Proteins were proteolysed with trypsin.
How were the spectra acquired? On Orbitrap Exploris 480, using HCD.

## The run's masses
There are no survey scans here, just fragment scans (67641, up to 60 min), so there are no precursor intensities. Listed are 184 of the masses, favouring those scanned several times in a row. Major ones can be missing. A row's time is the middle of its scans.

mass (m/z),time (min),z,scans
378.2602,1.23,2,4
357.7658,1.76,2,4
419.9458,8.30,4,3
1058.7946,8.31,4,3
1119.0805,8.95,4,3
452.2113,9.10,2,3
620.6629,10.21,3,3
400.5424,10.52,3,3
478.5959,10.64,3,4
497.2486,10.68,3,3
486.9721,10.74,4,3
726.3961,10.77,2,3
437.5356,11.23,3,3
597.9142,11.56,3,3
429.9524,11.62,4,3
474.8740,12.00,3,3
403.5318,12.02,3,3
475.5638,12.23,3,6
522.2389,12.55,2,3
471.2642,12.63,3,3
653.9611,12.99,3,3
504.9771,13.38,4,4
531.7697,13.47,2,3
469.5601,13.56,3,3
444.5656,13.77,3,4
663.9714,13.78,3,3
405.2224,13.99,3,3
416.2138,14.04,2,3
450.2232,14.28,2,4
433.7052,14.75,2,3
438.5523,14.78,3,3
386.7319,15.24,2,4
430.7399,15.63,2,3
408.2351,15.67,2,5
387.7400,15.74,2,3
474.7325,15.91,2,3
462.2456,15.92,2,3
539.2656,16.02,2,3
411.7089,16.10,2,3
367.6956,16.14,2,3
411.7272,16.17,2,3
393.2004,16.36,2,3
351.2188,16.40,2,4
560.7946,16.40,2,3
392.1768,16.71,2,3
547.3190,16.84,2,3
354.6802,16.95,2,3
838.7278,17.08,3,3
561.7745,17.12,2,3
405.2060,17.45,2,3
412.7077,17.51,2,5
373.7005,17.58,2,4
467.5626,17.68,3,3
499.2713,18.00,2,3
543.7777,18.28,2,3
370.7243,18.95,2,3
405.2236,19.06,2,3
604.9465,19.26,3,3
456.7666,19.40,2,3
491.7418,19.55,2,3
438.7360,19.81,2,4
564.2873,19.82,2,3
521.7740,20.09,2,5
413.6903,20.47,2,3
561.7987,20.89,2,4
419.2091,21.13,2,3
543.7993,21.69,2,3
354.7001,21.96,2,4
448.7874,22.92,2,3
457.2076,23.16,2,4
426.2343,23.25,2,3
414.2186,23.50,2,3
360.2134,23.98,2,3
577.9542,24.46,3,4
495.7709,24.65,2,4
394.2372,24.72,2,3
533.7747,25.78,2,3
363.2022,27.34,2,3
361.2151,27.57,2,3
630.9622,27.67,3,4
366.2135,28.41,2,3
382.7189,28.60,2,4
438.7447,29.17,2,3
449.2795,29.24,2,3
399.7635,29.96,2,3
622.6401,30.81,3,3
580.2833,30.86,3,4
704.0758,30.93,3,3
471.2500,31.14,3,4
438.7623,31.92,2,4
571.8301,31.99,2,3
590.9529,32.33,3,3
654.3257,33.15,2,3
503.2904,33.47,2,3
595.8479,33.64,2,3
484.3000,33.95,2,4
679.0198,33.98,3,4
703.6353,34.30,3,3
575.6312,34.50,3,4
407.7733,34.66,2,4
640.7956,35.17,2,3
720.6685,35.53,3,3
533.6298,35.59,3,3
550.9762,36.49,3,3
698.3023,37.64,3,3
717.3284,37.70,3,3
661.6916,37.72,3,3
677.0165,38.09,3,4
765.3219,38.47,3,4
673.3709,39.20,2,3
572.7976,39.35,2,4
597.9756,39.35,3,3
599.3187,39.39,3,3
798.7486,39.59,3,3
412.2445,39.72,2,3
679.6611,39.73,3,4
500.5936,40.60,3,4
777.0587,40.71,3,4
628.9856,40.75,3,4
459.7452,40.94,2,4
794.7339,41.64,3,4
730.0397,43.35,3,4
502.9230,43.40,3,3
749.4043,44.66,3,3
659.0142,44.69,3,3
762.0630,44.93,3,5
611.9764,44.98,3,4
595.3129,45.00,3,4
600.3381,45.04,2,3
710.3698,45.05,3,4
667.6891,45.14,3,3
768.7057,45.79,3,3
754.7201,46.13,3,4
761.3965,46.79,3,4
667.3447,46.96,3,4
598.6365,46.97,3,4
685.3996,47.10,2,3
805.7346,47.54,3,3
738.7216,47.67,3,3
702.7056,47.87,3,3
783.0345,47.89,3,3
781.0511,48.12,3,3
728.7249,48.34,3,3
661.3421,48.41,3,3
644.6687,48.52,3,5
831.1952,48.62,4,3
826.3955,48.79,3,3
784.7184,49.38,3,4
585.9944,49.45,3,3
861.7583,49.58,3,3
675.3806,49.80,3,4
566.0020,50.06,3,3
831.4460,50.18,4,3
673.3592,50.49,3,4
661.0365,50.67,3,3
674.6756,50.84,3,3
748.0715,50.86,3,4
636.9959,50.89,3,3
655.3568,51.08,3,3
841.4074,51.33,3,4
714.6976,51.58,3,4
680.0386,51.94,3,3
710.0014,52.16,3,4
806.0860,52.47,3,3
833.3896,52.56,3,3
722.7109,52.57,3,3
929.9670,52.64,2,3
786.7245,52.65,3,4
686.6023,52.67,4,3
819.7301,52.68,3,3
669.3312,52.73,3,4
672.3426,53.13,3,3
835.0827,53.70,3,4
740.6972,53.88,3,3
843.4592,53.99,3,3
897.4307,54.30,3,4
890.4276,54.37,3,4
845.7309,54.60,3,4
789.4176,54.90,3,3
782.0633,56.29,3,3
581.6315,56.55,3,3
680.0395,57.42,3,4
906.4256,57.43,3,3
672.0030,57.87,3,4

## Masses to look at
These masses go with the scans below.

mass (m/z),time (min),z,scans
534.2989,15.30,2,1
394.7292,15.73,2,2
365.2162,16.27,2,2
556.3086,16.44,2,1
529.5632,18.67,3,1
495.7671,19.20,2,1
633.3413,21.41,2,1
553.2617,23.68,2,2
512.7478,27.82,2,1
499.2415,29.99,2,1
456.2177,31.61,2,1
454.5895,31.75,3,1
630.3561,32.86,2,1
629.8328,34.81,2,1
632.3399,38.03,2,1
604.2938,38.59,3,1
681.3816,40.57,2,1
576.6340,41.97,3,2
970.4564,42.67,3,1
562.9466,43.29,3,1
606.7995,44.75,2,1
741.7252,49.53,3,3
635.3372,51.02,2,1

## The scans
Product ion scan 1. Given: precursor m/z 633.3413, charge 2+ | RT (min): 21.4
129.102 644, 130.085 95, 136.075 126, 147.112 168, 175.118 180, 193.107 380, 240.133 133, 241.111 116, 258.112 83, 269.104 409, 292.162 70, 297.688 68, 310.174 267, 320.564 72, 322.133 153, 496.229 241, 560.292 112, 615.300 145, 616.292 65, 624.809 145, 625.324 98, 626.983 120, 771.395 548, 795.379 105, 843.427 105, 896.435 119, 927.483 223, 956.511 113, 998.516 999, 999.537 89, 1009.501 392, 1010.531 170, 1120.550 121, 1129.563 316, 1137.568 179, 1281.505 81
Fragment ions: y1 at 147.112, y2 at 310.174, y7 at 795.379, y8 at 896.435, y9 at 1009.501, y10 at 1137.568, b8 at 843.427, b9 at 956.511, b10²⁺ at 560.292, y1-H2O at 129.102, y1-NH3 at 130.085, y2-H2O at 292.162, y10-NH3 at 1120.550, b2-NH3 at 240.133, imm(Y) at 136.075
Ranking: {"KQLTDADALYK": "99%"}

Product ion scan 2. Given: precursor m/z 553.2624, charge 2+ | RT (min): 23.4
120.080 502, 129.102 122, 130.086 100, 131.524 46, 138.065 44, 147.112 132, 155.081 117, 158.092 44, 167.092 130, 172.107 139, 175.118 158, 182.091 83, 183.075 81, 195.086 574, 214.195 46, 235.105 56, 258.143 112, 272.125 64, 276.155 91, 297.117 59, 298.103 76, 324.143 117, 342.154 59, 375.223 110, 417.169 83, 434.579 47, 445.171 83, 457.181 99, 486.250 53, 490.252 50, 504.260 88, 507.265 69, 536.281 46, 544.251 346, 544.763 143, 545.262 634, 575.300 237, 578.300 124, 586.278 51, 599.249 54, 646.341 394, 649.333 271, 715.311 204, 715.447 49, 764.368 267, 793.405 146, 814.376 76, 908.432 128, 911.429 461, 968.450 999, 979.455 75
Fragment ions: y1 at 175.118, y5 at 507.265, y6 at 578.300, y7 at 649.333, y8 at 764.368, y9 at 911.429, y10 at 968.450, b2 at 195.086, b3 at 342.154, b4 at 457.181, b6 at 599.249, y1-NH3 at 158.092, b3-H2O at 324.143, a2 at 167.092, p-H2O²⁺ at 544.251, imm(F) at 120.080
Ranking: {"HGFDAAFGGAR": "99%"}

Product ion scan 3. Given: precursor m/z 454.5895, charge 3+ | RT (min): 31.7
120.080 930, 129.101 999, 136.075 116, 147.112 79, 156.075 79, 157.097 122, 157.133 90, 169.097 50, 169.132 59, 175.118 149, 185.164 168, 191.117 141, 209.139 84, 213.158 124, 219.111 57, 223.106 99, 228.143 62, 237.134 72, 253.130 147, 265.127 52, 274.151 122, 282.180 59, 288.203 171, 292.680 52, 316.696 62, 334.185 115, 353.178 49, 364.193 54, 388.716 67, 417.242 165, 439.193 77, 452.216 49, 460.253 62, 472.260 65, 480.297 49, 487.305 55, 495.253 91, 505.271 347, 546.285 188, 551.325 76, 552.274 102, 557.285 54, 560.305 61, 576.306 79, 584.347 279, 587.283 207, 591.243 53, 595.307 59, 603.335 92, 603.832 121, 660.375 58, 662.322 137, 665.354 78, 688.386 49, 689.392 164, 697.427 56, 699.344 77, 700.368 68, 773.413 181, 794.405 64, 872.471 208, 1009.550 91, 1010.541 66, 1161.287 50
Fragment ions: y1 at 175.118, y2 at 288.203, y3 at 417.242, y4 at 546.285, y6 at 773.413, y7 at 872.471, y8 at 1009.550, y8²⁺ at 505.271, y10²⁺ at 603.335, b2 at 157.097, b5-H2O at 472.260, a2 at 129.101, internal PVH at 334.185, y10²⁺ M+1 at 603.832
Ranking: {"GVPVHVNIEEIR": "99%"}

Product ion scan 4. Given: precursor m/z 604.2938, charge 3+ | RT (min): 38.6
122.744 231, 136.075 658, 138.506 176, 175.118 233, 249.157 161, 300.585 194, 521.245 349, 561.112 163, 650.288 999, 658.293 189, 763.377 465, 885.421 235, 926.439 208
Fragment ions: y1 at 175.118, y4 at 521.245, y5 at 650.288, y6 at 763.377, y7 at 926.439, b8 at 885.421, imm(Y) at 136.075
Ranking: {"KNGDLELDYIESVC[Carbamidomethyl]R": "90%"}

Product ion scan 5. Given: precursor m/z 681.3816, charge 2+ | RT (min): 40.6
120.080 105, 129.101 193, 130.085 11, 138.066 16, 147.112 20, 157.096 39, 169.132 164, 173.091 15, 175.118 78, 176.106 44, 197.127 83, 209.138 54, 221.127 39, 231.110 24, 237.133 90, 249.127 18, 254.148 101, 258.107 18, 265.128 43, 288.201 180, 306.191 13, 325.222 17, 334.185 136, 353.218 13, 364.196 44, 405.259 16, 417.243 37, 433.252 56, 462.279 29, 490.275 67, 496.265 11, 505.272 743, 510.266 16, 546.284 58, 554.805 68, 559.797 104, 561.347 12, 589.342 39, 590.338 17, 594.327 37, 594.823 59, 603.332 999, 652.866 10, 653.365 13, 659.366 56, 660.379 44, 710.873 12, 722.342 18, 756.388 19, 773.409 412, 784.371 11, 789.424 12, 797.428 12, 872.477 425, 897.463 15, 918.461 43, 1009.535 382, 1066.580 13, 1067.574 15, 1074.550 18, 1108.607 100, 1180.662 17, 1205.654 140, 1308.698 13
Same neutral mass as scan 3, in a different charge state, but 9 min later. Recurring here: scan 3's y2, y3, y4, y6, y7, y8, y8²⁺ and y10²⁺.
Fragment ions: y1 at 175.118, y2 at 288.201, y3 at 417.243, y4 at 546.284, y5 at 659.366, y6 at 773.409, y7 at 872.477, y8 at 1009.535, y8²⁺ at 505.272, y9 at 1108.607, y9²⁺ at 554.805, y10 at 1205.654, y10²⁺ at 603.332, y11²⁺ at 652.866, b2 at 157.096, b3 at 254.148, b4 at 353.218, b5 at 490.275, b6 at 589.342, b10 at 1074.550, b11²⁺ at 594.327, y6-NH3 at 756.388, y8-H2O²⁺ at 496.265, y10-NH3²⁺ at 594.823, a2 at 129.101, a4 at 325.222, a5 at 462.279, a6 at 561.347, internal VP-CO at 169.132, internal VP at 197.127, internal VH-CO at 209.138, internal VH at 237.133, internal PVH at 334.185, internal VPVH at 433.252, internal PVHVNI at 660.379, y11²⁺ M+1 at 653.365
Ranking: {"GVPVHVNIEEIR": "99%"}

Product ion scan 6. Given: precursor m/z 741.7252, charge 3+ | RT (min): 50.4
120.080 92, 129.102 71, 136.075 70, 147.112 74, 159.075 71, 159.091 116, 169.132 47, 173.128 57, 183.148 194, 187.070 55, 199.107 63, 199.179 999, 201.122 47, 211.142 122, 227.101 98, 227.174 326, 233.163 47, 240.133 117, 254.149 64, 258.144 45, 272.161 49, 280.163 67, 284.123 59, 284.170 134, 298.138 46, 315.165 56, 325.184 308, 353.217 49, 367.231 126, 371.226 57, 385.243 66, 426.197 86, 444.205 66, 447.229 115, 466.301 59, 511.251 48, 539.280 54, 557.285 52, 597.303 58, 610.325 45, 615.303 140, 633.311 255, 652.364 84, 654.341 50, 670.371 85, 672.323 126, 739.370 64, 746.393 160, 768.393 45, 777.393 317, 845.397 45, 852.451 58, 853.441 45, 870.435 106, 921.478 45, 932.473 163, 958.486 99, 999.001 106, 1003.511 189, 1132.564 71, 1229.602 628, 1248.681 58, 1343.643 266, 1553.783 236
Fragment ions: y1 at 147.112, y2 at 284.170, y3 at 447.229, y4 at 633.311, y5 at 746.393, y6 at 932.473, y7 at 1003.511, y9 at 1229.602, y9²⁺ at 615.303, y10 at 1343.643, y10²⁺ at 672.323, y12 at 1553.783, y12²⁺ at 777.393, y17²⁺ at 999.001, b2 at 227.174, b4 at 371.226, b7 at 670.371, y1-H2O at 129.102, y12-H2O²⁺ at 768.393, b4-H2O at 353.217, b7-H2O at 652.364, a2 at 199.179, internal PI-CO at 183.148, internal PE-CO at 199.107, internal PI at 211.142, internal PE at 227.101, internal IGS-H2O at 240.133, internal IGS at 258.144, internal GE[Methyl]P at 298.138, internal PIN at 325.184, internal AWIW at 557.285, internal PEAWI at 597.303, imm(Y) at 136.075, imm(W) at 159.091
Ranking: {"IIGSVGE[Methyl]PINPEAWIWYHK": "30%"}

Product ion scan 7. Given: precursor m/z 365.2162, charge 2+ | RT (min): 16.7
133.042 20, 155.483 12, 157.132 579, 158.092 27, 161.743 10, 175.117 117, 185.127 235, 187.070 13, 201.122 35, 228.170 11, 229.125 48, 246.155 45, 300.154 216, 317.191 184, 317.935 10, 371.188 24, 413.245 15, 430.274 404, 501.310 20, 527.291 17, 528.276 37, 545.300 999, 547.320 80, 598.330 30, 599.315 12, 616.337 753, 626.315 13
Fragment ions: y1 at 175.117, y2 at 246.155, y3 at 317.191, y4 at 430.274, y5 at 545.300, y6 at 616.337, b2 at 185.127, b3 at 300.154, y1-NH3 at 158.092, y2-NH3 at 229.125, y4-NH3 at 413.245, y5-H2O at 527.291, y5-NH3 at 528.276, y6-H2O at 598.330, y6-NH3 at 599.315, a2 at 157.132, internal AD at 187.070, internal ADLA at 371.188
Ranking: {"LADLAAR": "95%"}

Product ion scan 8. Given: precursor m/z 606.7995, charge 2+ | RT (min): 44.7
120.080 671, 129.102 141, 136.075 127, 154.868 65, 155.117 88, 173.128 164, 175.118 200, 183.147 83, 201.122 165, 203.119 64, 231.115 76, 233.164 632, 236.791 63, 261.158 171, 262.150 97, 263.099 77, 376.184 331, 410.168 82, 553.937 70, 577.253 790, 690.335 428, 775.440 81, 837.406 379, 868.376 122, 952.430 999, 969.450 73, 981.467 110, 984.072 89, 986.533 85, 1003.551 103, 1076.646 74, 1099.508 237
Fragment ions: y1 at 175.118, y2 at 262.150, y5 at 577.253, y6 at 690.335, y7 at 837.406, y8 at 952.430, y9 at 1099.508, b2 at 261.158, b3 at 376.184, a2 at 233.164, internal FD at 263.099, internal FDF at 410.168, imm(F) at 120.080
Ranking: {"LFDFLGEESR": "99%"}

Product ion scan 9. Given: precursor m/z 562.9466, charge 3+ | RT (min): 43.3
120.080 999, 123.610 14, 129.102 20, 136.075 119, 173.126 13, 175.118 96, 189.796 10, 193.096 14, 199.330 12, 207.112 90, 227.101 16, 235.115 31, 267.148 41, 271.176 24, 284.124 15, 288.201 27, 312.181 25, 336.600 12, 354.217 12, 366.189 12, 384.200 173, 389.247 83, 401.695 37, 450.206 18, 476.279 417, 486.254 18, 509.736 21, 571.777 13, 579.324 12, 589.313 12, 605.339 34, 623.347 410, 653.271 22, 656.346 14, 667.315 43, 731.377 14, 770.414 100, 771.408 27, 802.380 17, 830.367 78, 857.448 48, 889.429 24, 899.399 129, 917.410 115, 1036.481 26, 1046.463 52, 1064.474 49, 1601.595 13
Fragment ions: y1 at 175.118, y2 at 288.201, y3 at 389.247, y4 at 476.279, y5 at 623.347, y6 at 770.414, y7 at 857.448, b3 at 384.200, b6 at 667.315, b8 at 917.410, b9 at 1064.474, y2-NH3 at 271.176, y5-H2O at 605.339, b3-H2O at 366.189, b8-H2O at 899.399, b8-H2O²⁺ at 450.206, b9-H2O at 1046.463, a9 at 1036.481, internal PE at 227.101, internal PEG at 284.124, imm(F) at 120.080, imm(Y) at 136.075
Ranking: {"FVHPEGYSFFSTLR": "99%"}

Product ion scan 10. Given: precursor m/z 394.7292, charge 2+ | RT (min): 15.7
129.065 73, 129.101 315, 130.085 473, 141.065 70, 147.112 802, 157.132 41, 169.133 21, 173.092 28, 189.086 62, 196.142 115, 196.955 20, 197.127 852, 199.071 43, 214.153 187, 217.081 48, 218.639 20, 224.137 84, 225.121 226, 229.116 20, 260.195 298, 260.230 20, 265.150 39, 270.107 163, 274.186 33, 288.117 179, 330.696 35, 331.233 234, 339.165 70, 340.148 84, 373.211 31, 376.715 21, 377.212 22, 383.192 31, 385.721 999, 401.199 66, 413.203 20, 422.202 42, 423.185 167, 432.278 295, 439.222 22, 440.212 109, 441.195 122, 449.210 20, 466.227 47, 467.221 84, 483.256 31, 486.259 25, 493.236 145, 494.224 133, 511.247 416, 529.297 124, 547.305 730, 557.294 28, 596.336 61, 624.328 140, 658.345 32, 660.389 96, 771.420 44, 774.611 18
Fragment ions: y1 at 147.112, y2 at 260.195, y3 at 331.233, y4 at 432.278, y5 at 547.305, y6 at 660.389, y6²⁺ at 330.696, y1-H2O at 129.101, y1-NH3 at 130.085, y5-H2O at 529.297, y5-H2O²⁺ at 265.150, b2-H2O at 224.137, b2-NH3 at 225.121, b3-H2O at 339.165, b3-NH3 at 340.148, b4-H2O at 440.212, b4-NH3 at 441.195, b5-H2O at 511.247, b6-H2O at 624.328, a2 at 214.153, p-H2O²⁺ at 385.721, internal TA at 173.092, internal DT-CO at 189.086, internal DT-H2O at 199.071, internal DT at 217.081, internal LD at 229.116, internal DTA-H2O at 270.107, internal DTA at 288.117, internal LDTA at 401.199
Ranking: {"QLDTAIK": "99%"}

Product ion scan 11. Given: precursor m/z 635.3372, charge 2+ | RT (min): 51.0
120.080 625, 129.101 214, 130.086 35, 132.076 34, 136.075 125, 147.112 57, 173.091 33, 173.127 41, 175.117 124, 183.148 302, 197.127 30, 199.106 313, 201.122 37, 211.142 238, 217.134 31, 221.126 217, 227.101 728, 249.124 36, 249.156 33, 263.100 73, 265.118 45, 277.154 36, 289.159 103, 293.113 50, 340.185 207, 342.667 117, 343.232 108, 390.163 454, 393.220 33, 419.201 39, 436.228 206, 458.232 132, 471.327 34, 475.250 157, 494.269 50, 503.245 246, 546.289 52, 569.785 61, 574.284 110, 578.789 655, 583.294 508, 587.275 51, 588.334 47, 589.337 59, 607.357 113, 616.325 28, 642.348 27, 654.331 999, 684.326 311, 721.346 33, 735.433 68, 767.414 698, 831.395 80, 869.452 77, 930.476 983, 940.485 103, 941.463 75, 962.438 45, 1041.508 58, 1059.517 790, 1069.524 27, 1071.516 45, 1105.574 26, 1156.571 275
Fragment ions: y1 at 175.117, y3 at 289.159, y4 at 436.228, y5 at 583.294, y6 at 654.331, y7 at 767.414, y8 at 930.476, y9 at 1059.517, y10 at 1156.571, y10²⁺ at 578.789, b2 at 211.142, b3 at 340.185, b4 at 503.245, b5 at 616.325, y4-NH3 at 419.201, y9-H2O at 1041.508, y10-H2O²⁺ at 569.785, a2 at 183.148, a4 at 475.250, a5 at 588.334, internal PE-CO at 199.106, internal PE at 227.101, internal YL-CO at 249.156, internal EY-CO at 265.118, internal YL at 277.154, internal EY at 293.113, internal PEY at 390.163, internal PEYLA at 574.284, internal PEYLAF at 721.346, imm(F) at 120.080, imm(Y) at 136.075
Ranking: {"LPEYLAFFGGR": "99%"}

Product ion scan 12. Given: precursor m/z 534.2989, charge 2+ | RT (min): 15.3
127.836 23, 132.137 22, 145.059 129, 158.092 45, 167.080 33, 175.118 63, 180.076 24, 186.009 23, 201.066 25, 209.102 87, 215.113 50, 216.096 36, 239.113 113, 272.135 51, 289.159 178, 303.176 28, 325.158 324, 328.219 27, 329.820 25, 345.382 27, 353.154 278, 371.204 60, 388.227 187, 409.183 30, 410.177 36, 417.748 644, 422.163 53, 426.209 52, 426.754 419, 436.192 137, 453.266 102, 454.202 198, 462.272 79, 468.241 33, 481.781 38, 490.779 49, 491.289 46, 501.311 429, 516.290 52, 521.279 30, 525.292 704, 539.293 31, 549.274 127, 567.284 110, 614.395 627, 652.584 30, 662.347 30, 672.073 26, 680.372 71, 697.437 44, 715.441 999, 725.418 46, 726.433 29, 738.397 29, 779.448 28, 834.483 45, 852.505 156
Fragment ions: y1 at 175.118, y3 at 289.159, y4 at 388.227, y5 at 501.311, y6 at 614.395, y7 at 715.441, y8 at 852.505, y8²⁺ at 426.754, y9²⁺ at 462.272, y10²⁺ at 490.779, b2 at 145.059, b3 at 216.096, b4 at 353.154, b5 at 454.202, b6 at 567.284, b7 at 680.372, y1-NH3 at 158.092, y2-NH3 at 215.113, y3-NH3 at 272.135, y4-NH3 at 371.204, y7-H2O at 697.437, y8-H2O at 834.483, y8-H2O²⁺ at 417.748, y9-H2O²⁺ at 453.266, y10-H2O²⁺ at 481.781, b5-H2O at 436.192, b6-H2O at 549.274, a4 at 325.158, a5 at 426.209, a6 at 539.293, p-H2O²⁺ at 525.292, internal AH at 209.102, internal HT at 239.113, internal TII at 328.219
Ranking: {"SGAHTIIVGGR": "99%"}

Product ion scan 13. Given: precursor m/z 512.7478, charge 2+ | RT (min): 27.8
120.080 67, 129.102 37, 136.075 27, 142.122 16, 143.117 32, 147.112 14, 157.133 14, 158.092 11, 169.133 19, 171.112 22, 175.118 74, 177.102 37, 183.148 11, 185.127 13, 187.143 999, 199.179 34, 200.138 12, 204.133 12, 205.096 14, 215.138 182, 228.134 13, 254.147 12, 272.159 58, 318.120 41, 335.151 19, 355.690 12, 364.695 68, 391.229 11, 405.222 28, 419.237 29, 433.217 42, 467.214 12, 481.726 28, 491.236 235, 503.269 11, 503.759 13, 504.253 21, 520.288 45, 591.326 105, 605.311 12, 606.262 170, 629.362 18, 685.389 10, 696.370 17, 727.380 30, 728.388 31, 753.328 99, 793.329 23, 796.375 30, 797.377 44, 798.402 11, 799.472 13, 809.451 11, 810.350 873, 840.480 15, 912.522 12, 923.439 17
Fragment ions: y1 at 175.118, y2 at 335.151, y4 at 491.236, y5 at 606.262, y6 at 753.328, y7 at 810.350, y8 at 923.439, b2 at 215.138, b3 at 272.159, y1-NH3 at 158.092, y2-NH3 at 318.120, y7-NH3 at 793.329, b3-H2O at 254.147, a2 at 187.143, internal LG-CO at 143.117, internal LG at 171.112, internal GF-CO at 177.102, internal GF at 205.096, imm(F) at 120.080
Ranking: {"TLGFDGVC[Carbamidomethyl]R": "99%"}

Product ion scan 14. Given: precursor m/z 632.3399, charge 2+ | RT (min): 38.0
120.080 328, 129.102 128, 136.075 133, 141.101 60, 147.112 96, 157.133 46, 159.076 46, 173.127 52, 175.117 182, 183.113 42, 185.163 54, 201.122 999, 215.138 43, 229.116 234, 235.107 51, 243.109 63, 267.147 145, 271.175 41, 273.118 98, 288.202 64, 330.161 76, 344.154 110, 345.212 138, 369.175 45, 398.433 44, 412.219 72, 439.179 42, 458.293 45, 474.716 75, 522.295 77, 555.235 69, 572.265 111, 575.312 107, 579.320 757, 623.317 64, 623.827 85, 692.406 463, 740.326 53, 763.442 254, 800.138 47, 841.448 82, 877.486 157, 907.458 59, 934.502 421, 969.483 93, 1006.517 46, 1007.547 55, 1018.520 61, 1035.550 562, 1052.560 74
Fragment ions: y1 at 175.117, y2 at 288.202, y4 at 522.295, y5 at 579.320, y6 at 692.406, y7 at 763.442, y8 at 877.486, y9 at 934.502, y10 at 1035.550, b2 at 229.116, b3 at 330.161, b6 at 572.265, y2-NH3 at 271.175, y10-NH3 at 1018.520, b4-H2O at 369.175, b6-NH3 at 555.235, a2 at 201.122, p-H2O²⁺ at 623.317, p-NH3²⁺ at 623.827, internal TG at 159.076, internal IT at 215.138, internal AY at 235.107, internal TGN at 273.118, internal TGNA at 344.154, imm(Y) at 136.075
Ranking: {"DITGNAIGAYIR": "99%"}

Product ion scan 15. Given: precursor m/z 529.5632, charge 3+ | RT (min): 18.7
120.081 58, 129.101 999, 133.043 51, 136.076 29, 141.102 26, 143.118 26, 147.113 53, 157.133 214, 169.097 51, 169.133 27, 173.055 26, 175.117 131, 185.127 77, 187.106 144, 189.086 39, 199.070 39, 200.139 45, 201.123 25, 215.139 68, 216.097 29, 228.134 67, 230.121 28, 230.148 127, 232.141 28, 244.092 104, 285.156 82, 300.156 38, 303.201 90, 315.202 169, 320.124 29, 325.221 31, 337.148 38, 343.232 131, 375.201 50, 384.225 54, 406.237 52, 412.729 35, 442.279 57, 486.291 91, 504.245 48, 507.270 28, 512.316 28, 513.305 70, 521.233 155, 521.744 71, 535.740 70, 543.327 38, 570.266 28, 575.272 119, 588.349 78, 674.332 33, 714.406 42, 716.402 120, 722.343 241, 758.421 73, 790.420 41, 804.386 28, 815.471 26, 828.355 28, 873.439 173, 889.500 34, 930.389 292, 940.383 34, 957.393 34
Fragment ions: y1 at 175.117, y4 at 570.266, y6 at 828.355, y7 at 957.393, y8²⁺ at 535.740, a1 at 133.043
Ranking: {"C[Carbamidomethyl]DQILEEEHEER": "90%"}

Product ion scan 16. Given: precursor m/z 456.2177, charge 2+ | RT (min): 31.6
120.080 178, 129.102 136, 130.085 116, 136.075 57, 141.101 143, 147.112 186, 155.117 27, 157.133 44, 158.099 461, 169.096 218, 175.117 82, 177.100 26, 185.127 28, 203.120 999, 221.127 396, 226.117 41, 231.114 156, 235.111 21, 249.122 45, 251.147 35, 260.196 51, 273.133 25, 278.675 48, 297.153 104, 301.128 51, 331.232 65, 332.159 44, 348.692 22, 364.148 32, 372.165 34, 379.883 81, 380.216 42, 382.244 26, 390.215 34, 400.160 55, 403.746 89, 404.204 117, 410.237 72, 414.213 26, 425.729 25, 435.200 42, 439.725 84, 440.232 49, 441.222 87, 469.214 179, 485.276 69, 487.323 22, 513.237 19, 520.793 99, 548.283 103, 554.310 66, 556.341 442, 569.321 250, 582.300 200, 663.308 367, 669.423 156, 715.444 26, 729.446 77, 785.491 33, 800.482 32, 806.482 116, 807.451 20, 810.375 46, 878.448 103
Fragment ions: y1 at 175.117, y3 at 435.200, y4 at 548.283, y5 at 663.308, y5²⁺ at 332.159, y6 at 810.375, b2 at 249.122, b3 at 364.148, b2-H2O at 231.114, a2 at 221.127, imm(F) at 120.080
Ranking: {"TFDLMER": "95%"}

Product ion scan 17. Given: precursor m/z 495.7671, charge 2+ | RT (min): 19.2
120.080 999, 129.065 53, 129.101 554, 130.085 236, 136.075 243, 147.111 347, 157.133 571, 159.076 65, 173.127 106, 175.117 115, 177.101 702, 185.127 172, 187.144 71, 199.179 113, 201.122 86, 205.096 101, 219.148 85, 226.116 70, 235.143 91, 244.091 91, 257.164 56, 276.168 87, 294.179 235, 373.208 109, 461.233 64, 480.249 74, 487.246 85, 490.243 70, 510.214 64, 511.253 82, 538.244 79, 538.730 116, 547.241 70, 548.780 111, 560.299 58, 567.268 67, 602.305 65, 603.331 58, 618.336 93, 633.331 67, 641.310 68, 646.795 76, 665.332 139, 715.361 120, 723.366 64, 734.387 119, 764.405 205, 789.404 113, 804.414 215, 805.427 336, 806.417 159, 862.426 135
Fragment ions: y1 at 147.111, y3 at 373.208, y4 at 487.246, y6 at 715.361, y7 at 862.426, b2 at 276.168, b5 at 618.336, y1-H2O at 129.101, y1-NH3 at 130.085, imm(F) at 120.080
Ranking: {"KFDINPEK": "75%"}

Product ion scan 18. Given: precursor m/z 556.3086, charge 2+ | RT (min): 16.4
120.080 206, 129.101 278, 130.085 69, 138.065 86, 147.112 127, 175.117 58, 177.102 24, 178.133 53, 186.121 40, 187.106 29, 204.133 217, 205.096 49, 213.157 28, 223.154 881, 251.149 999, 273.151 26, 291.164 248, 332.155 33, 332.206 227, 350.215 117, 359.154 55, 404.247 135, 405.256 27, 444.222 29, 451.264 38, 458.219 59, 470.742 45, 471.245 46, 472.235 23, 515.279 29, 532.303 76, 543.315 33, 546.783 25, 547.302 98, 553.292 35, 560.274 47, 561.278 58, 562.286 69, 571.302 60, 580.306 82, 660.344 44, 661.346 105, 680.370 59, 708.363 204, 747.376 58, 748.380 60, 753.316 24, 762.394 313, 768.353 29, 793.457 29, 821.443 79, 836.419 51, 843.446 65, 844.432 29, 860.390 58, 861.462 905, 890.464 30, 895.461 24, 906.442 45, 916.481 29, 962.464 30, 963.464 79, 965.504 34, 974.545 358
Fragment ions: y1 at 147.112, y4 at 532.303, y6 at 748.380, y7 at 861.462, y8 at 974.545, b2 at 251.149, b5 at 580.306, b8 at 965.504, y1-H2O at 129.101, y1-NH3 at 130.085, y4-NH3 at 515.279, y7-H2O at 843.446, y7-NH3 at 844.432, a2 at 223.154, p-H2O²⁺ at 547.302
Ranking: {"HLLESKQEK": "55%", "HLLSEKQEK": "25%"}
The peaks leave doubt about the order of one residue pair.

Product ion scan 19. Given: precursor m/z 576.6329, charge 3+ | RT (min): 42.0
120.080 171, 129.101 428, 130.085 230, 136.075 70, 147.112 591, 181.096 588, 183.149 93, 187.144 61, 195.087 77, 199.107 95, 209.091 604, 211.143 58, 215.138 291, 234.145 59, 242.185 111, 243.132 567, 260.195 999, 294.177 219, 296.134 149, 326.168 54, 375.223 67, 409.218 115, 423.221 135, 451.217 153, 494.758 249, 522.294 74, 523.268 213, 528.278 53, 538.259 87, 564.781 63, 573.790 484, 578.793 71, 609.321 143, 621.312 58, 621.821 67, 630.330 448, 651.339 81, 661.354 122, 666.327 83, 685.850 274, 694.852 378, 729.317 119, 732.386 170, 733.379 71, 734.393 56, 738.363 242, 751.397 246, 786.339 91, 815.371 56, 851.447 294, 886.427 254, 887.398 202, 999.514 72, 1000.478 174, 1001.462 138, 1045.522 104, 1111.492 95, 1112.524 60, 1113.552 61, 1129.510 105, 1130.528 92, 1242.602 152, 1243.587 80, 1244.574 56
Fragment ions: y1 at 147.112, y2 at 260.195, y3 at 375.223, y4 at 522.294, y5 at 609.321, y6 at 738.363, y7 at 851.447, y8²⁺ at 494.758, y9 at 1045.522, y9²⁺ at 523.268, y10²⁺ at 573.790, y11²⁺ at 630.330, y12²⁺ at 694.852, y13²⁺ at 751.397, y1-H2O at 129.101, y1-NH3 at 130.085, y2-H2O at 242.185, y10-H2O²⁺ at 564.781, y11-NH3²⁺ at 621.821, y12-H2O²⁺ at 685.850, b2-H2O at 209.091, b4-H2O at 451.217, b6-NH3 at 666.327, a2 at 199.107, internal PL-CO at 183.149, internal LT-CO at 187.144, internal GH at 195.087, internal PL at 211.143, internal LT at 215.138, internal LE at 243.132, internal TGH at 296.134, internal LTGH at 409.218, imm(F) at 120.080
Ranking: {"Q[Deamidated]PLELTGHLESFDIK": "90%"}

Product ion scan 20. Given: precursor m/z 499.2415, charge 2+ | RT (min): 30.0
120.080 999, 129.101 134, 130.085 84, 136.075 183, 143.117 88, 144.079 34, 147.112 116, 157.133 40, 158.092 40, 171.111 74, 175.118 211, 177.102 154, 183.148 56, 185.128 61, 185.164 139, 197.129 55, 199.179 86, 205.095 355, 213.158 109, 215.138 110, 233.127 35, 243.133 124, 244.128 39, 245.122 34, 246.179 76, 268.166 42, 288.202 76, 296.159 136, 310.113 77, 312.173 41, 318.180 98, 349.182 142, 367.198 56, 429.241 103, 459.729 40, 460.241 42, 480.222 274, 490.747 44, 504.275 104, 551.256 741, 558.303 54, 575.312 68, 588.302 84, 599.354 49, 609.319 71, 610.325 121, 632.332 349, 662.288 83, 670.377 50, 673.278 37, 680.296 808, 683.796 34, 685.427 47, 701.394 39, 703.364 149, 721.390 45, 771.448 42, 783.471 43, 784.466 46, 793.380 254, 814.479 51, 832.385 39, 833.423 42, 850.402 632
Fragment ions: y1 at 175.118, y3 at 349.182, y4 at 480.222, y5 at 551.256, y6 at 680.296, y7 at 793.380, y8 at 850.402, b2 at 205.095, b3 at 318.180, y1-NH3 at 158.092, y2-NH3 at 245.122, y6-H2O at 662.288, y8-H2O at 832.385, a2 at 177.102, internal GL-CO at 143.117, internal GL at 171.111, internal LE-CO at 215.138, internal LE at 243.133, imm(F) at 120.080
Ranking: {"FGLEAMSSR": "99%"}

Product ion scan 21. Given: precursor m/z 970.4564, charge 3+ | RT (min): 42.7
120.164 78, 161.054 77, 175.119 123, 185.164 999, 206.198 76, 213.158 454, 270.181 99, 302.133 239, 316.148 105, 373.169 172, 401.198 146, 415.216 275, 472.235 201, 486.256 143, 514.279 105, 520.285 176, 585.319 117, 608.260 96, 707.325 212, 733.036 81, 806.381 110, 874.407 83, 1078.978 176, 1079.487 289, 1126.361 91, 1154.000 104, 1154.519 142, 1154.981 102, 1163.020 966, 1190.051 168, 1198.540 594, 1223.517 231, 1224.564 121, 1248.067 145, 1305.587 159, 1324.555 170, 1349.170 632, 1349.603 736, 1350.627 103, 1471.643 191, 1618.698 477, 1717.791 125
Fragment ions: none made
Ranking: unidentified

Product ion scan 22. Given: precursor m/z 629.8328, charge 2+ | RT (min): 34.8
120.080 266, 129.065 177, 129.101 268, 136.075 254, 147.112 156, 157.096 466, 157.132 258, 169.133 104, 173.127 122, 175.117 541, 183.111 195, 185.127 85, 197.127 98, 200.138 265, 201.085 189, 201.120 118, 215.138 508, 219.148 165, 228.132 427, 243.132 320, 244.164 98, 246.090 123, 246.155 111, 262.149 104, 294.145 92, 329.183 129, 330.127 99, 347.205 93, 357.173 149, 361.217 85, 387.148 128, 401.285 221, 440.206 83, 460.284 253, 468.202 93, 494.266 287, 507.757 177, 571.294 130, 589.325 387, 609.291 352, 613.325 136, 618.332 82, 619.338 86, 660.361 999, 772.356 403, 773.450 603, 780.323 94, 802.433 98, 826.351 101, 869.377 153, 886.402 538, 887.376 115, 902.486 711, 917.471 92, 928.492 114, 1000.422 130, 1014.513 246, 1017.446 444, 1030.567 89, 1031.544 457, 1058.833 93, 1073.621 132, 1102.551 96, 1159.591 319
Fragment ions: y1 at 175.117, y2 at 262.149, y3 at 361.217, y4 at 460.284, y5 at 589.325, y6 at 660.361, y7 at 773.450, y8 at 902.486, y9 at 1031.544, y10 at 1102.551, y11 at 1159.591, b2 at 157.096, b3 at 228.132, b4 at 357.173, y9-NH3 at 1014.513, y9-NH3²⁺ at 507.757, y11-H2O²⁺ at 571.294, b5-H2O at 468.202, a2 at 129.101, a3 at 200.138, internal GA at 129.065, internal IA-CO at 157.132, internal IA at 185.127, internal AE at 201.085, internal EI-CO at 215.138, internal EI at 243.132, internal AEE at 330.127, internal GAEE at 387.148
Ranking: {"VGAEEIAEVVSR": "99%"}

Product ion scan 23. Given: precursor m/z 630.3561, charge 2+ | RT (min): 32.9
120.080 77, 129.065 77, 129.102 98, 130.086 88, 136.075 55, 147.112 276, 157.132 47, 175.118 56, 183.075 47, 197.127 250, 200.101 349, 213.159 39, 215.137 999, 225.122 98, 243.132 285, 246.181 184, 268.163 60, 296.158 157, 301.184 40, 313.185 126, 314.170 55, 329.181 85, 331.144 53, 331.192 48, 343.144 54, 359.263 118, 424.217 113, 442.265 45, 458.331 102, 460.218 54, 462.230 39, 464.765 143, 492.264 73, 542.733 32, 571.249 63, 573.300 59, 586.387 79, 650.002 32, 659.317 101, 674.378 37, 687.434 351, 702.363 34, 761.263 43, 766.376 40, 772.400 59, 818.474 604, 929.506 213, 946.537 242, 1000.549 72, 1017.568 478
Fragment ions: y1 at 147.112, y2 at 246.181, y3 at 359.263, y4 at 458.331, y5 at 586.387, y6 at 687.434, y7 at 818.474, y8 at 946.537, y9 at 1017.568, b2 at 243.132, b3 at 314.170, y1-H2O at 129.102, y1-NH3 at 130.086, y8-NH3 at 929.506, y8-H2O²⁺ at 464.765, y9-NH3 at 1000.549, b2-H2O at 225.122, b3-H2O at 296.158, b4-H2O at 424.217, a2 at 215.137, internal AQ at 200.101, internal VI at 213.159, internal IAQ at 313.185, internal TQV at 329.181, internal TQVI at 442.265, internal MTQV at 460.218
Ranking: {"EIAQMTQVIVK": "99%"}

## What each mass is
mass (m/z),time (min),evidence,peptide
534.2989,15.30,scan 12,SGAHTIIVGGR
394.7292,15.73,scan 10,QLDTAIK
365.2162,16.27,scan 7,LADLAAR
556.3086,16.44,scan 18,HLLESKQEK (uncertain)
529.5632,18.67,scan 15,C[Carbamidomethyl]DQILEEEHEER
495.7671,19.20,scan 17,KFDINPEK (uncertain)
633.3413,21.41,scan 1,KQLTDADALYK
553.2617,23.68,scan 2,HGFDAAFGGAR
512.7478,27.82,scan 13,TLGFDGVC[Carbamidomethyl]R
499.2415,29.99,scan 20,FGLEAMSSR
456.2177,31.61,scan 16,TFDLMER
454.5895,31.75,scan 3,GVPVHVNIEEIR
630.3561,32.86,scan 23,EIAQMTQVIVK
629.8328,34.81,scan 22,VGAEEIAEVVSR
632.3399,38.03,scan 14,DITGNAIGAYIR
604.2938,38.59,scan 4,KNGDLELDYIESVC[Carbamidomethyl]R
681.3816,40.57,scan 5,GVPVHVNIEEIR
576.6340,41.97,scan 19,Q[Deamidated]PLELTGHLESFDIK
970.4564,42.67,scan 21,unassigned
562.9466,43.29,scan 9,FVHPEGYSFFSTLR
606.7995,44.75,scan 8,LFDFLGEESR
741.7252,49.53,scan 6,IIGSVGE[Methyl]PINPEAWIWYHK (only a guess)
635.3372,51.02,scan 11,LPEYLAFFGGR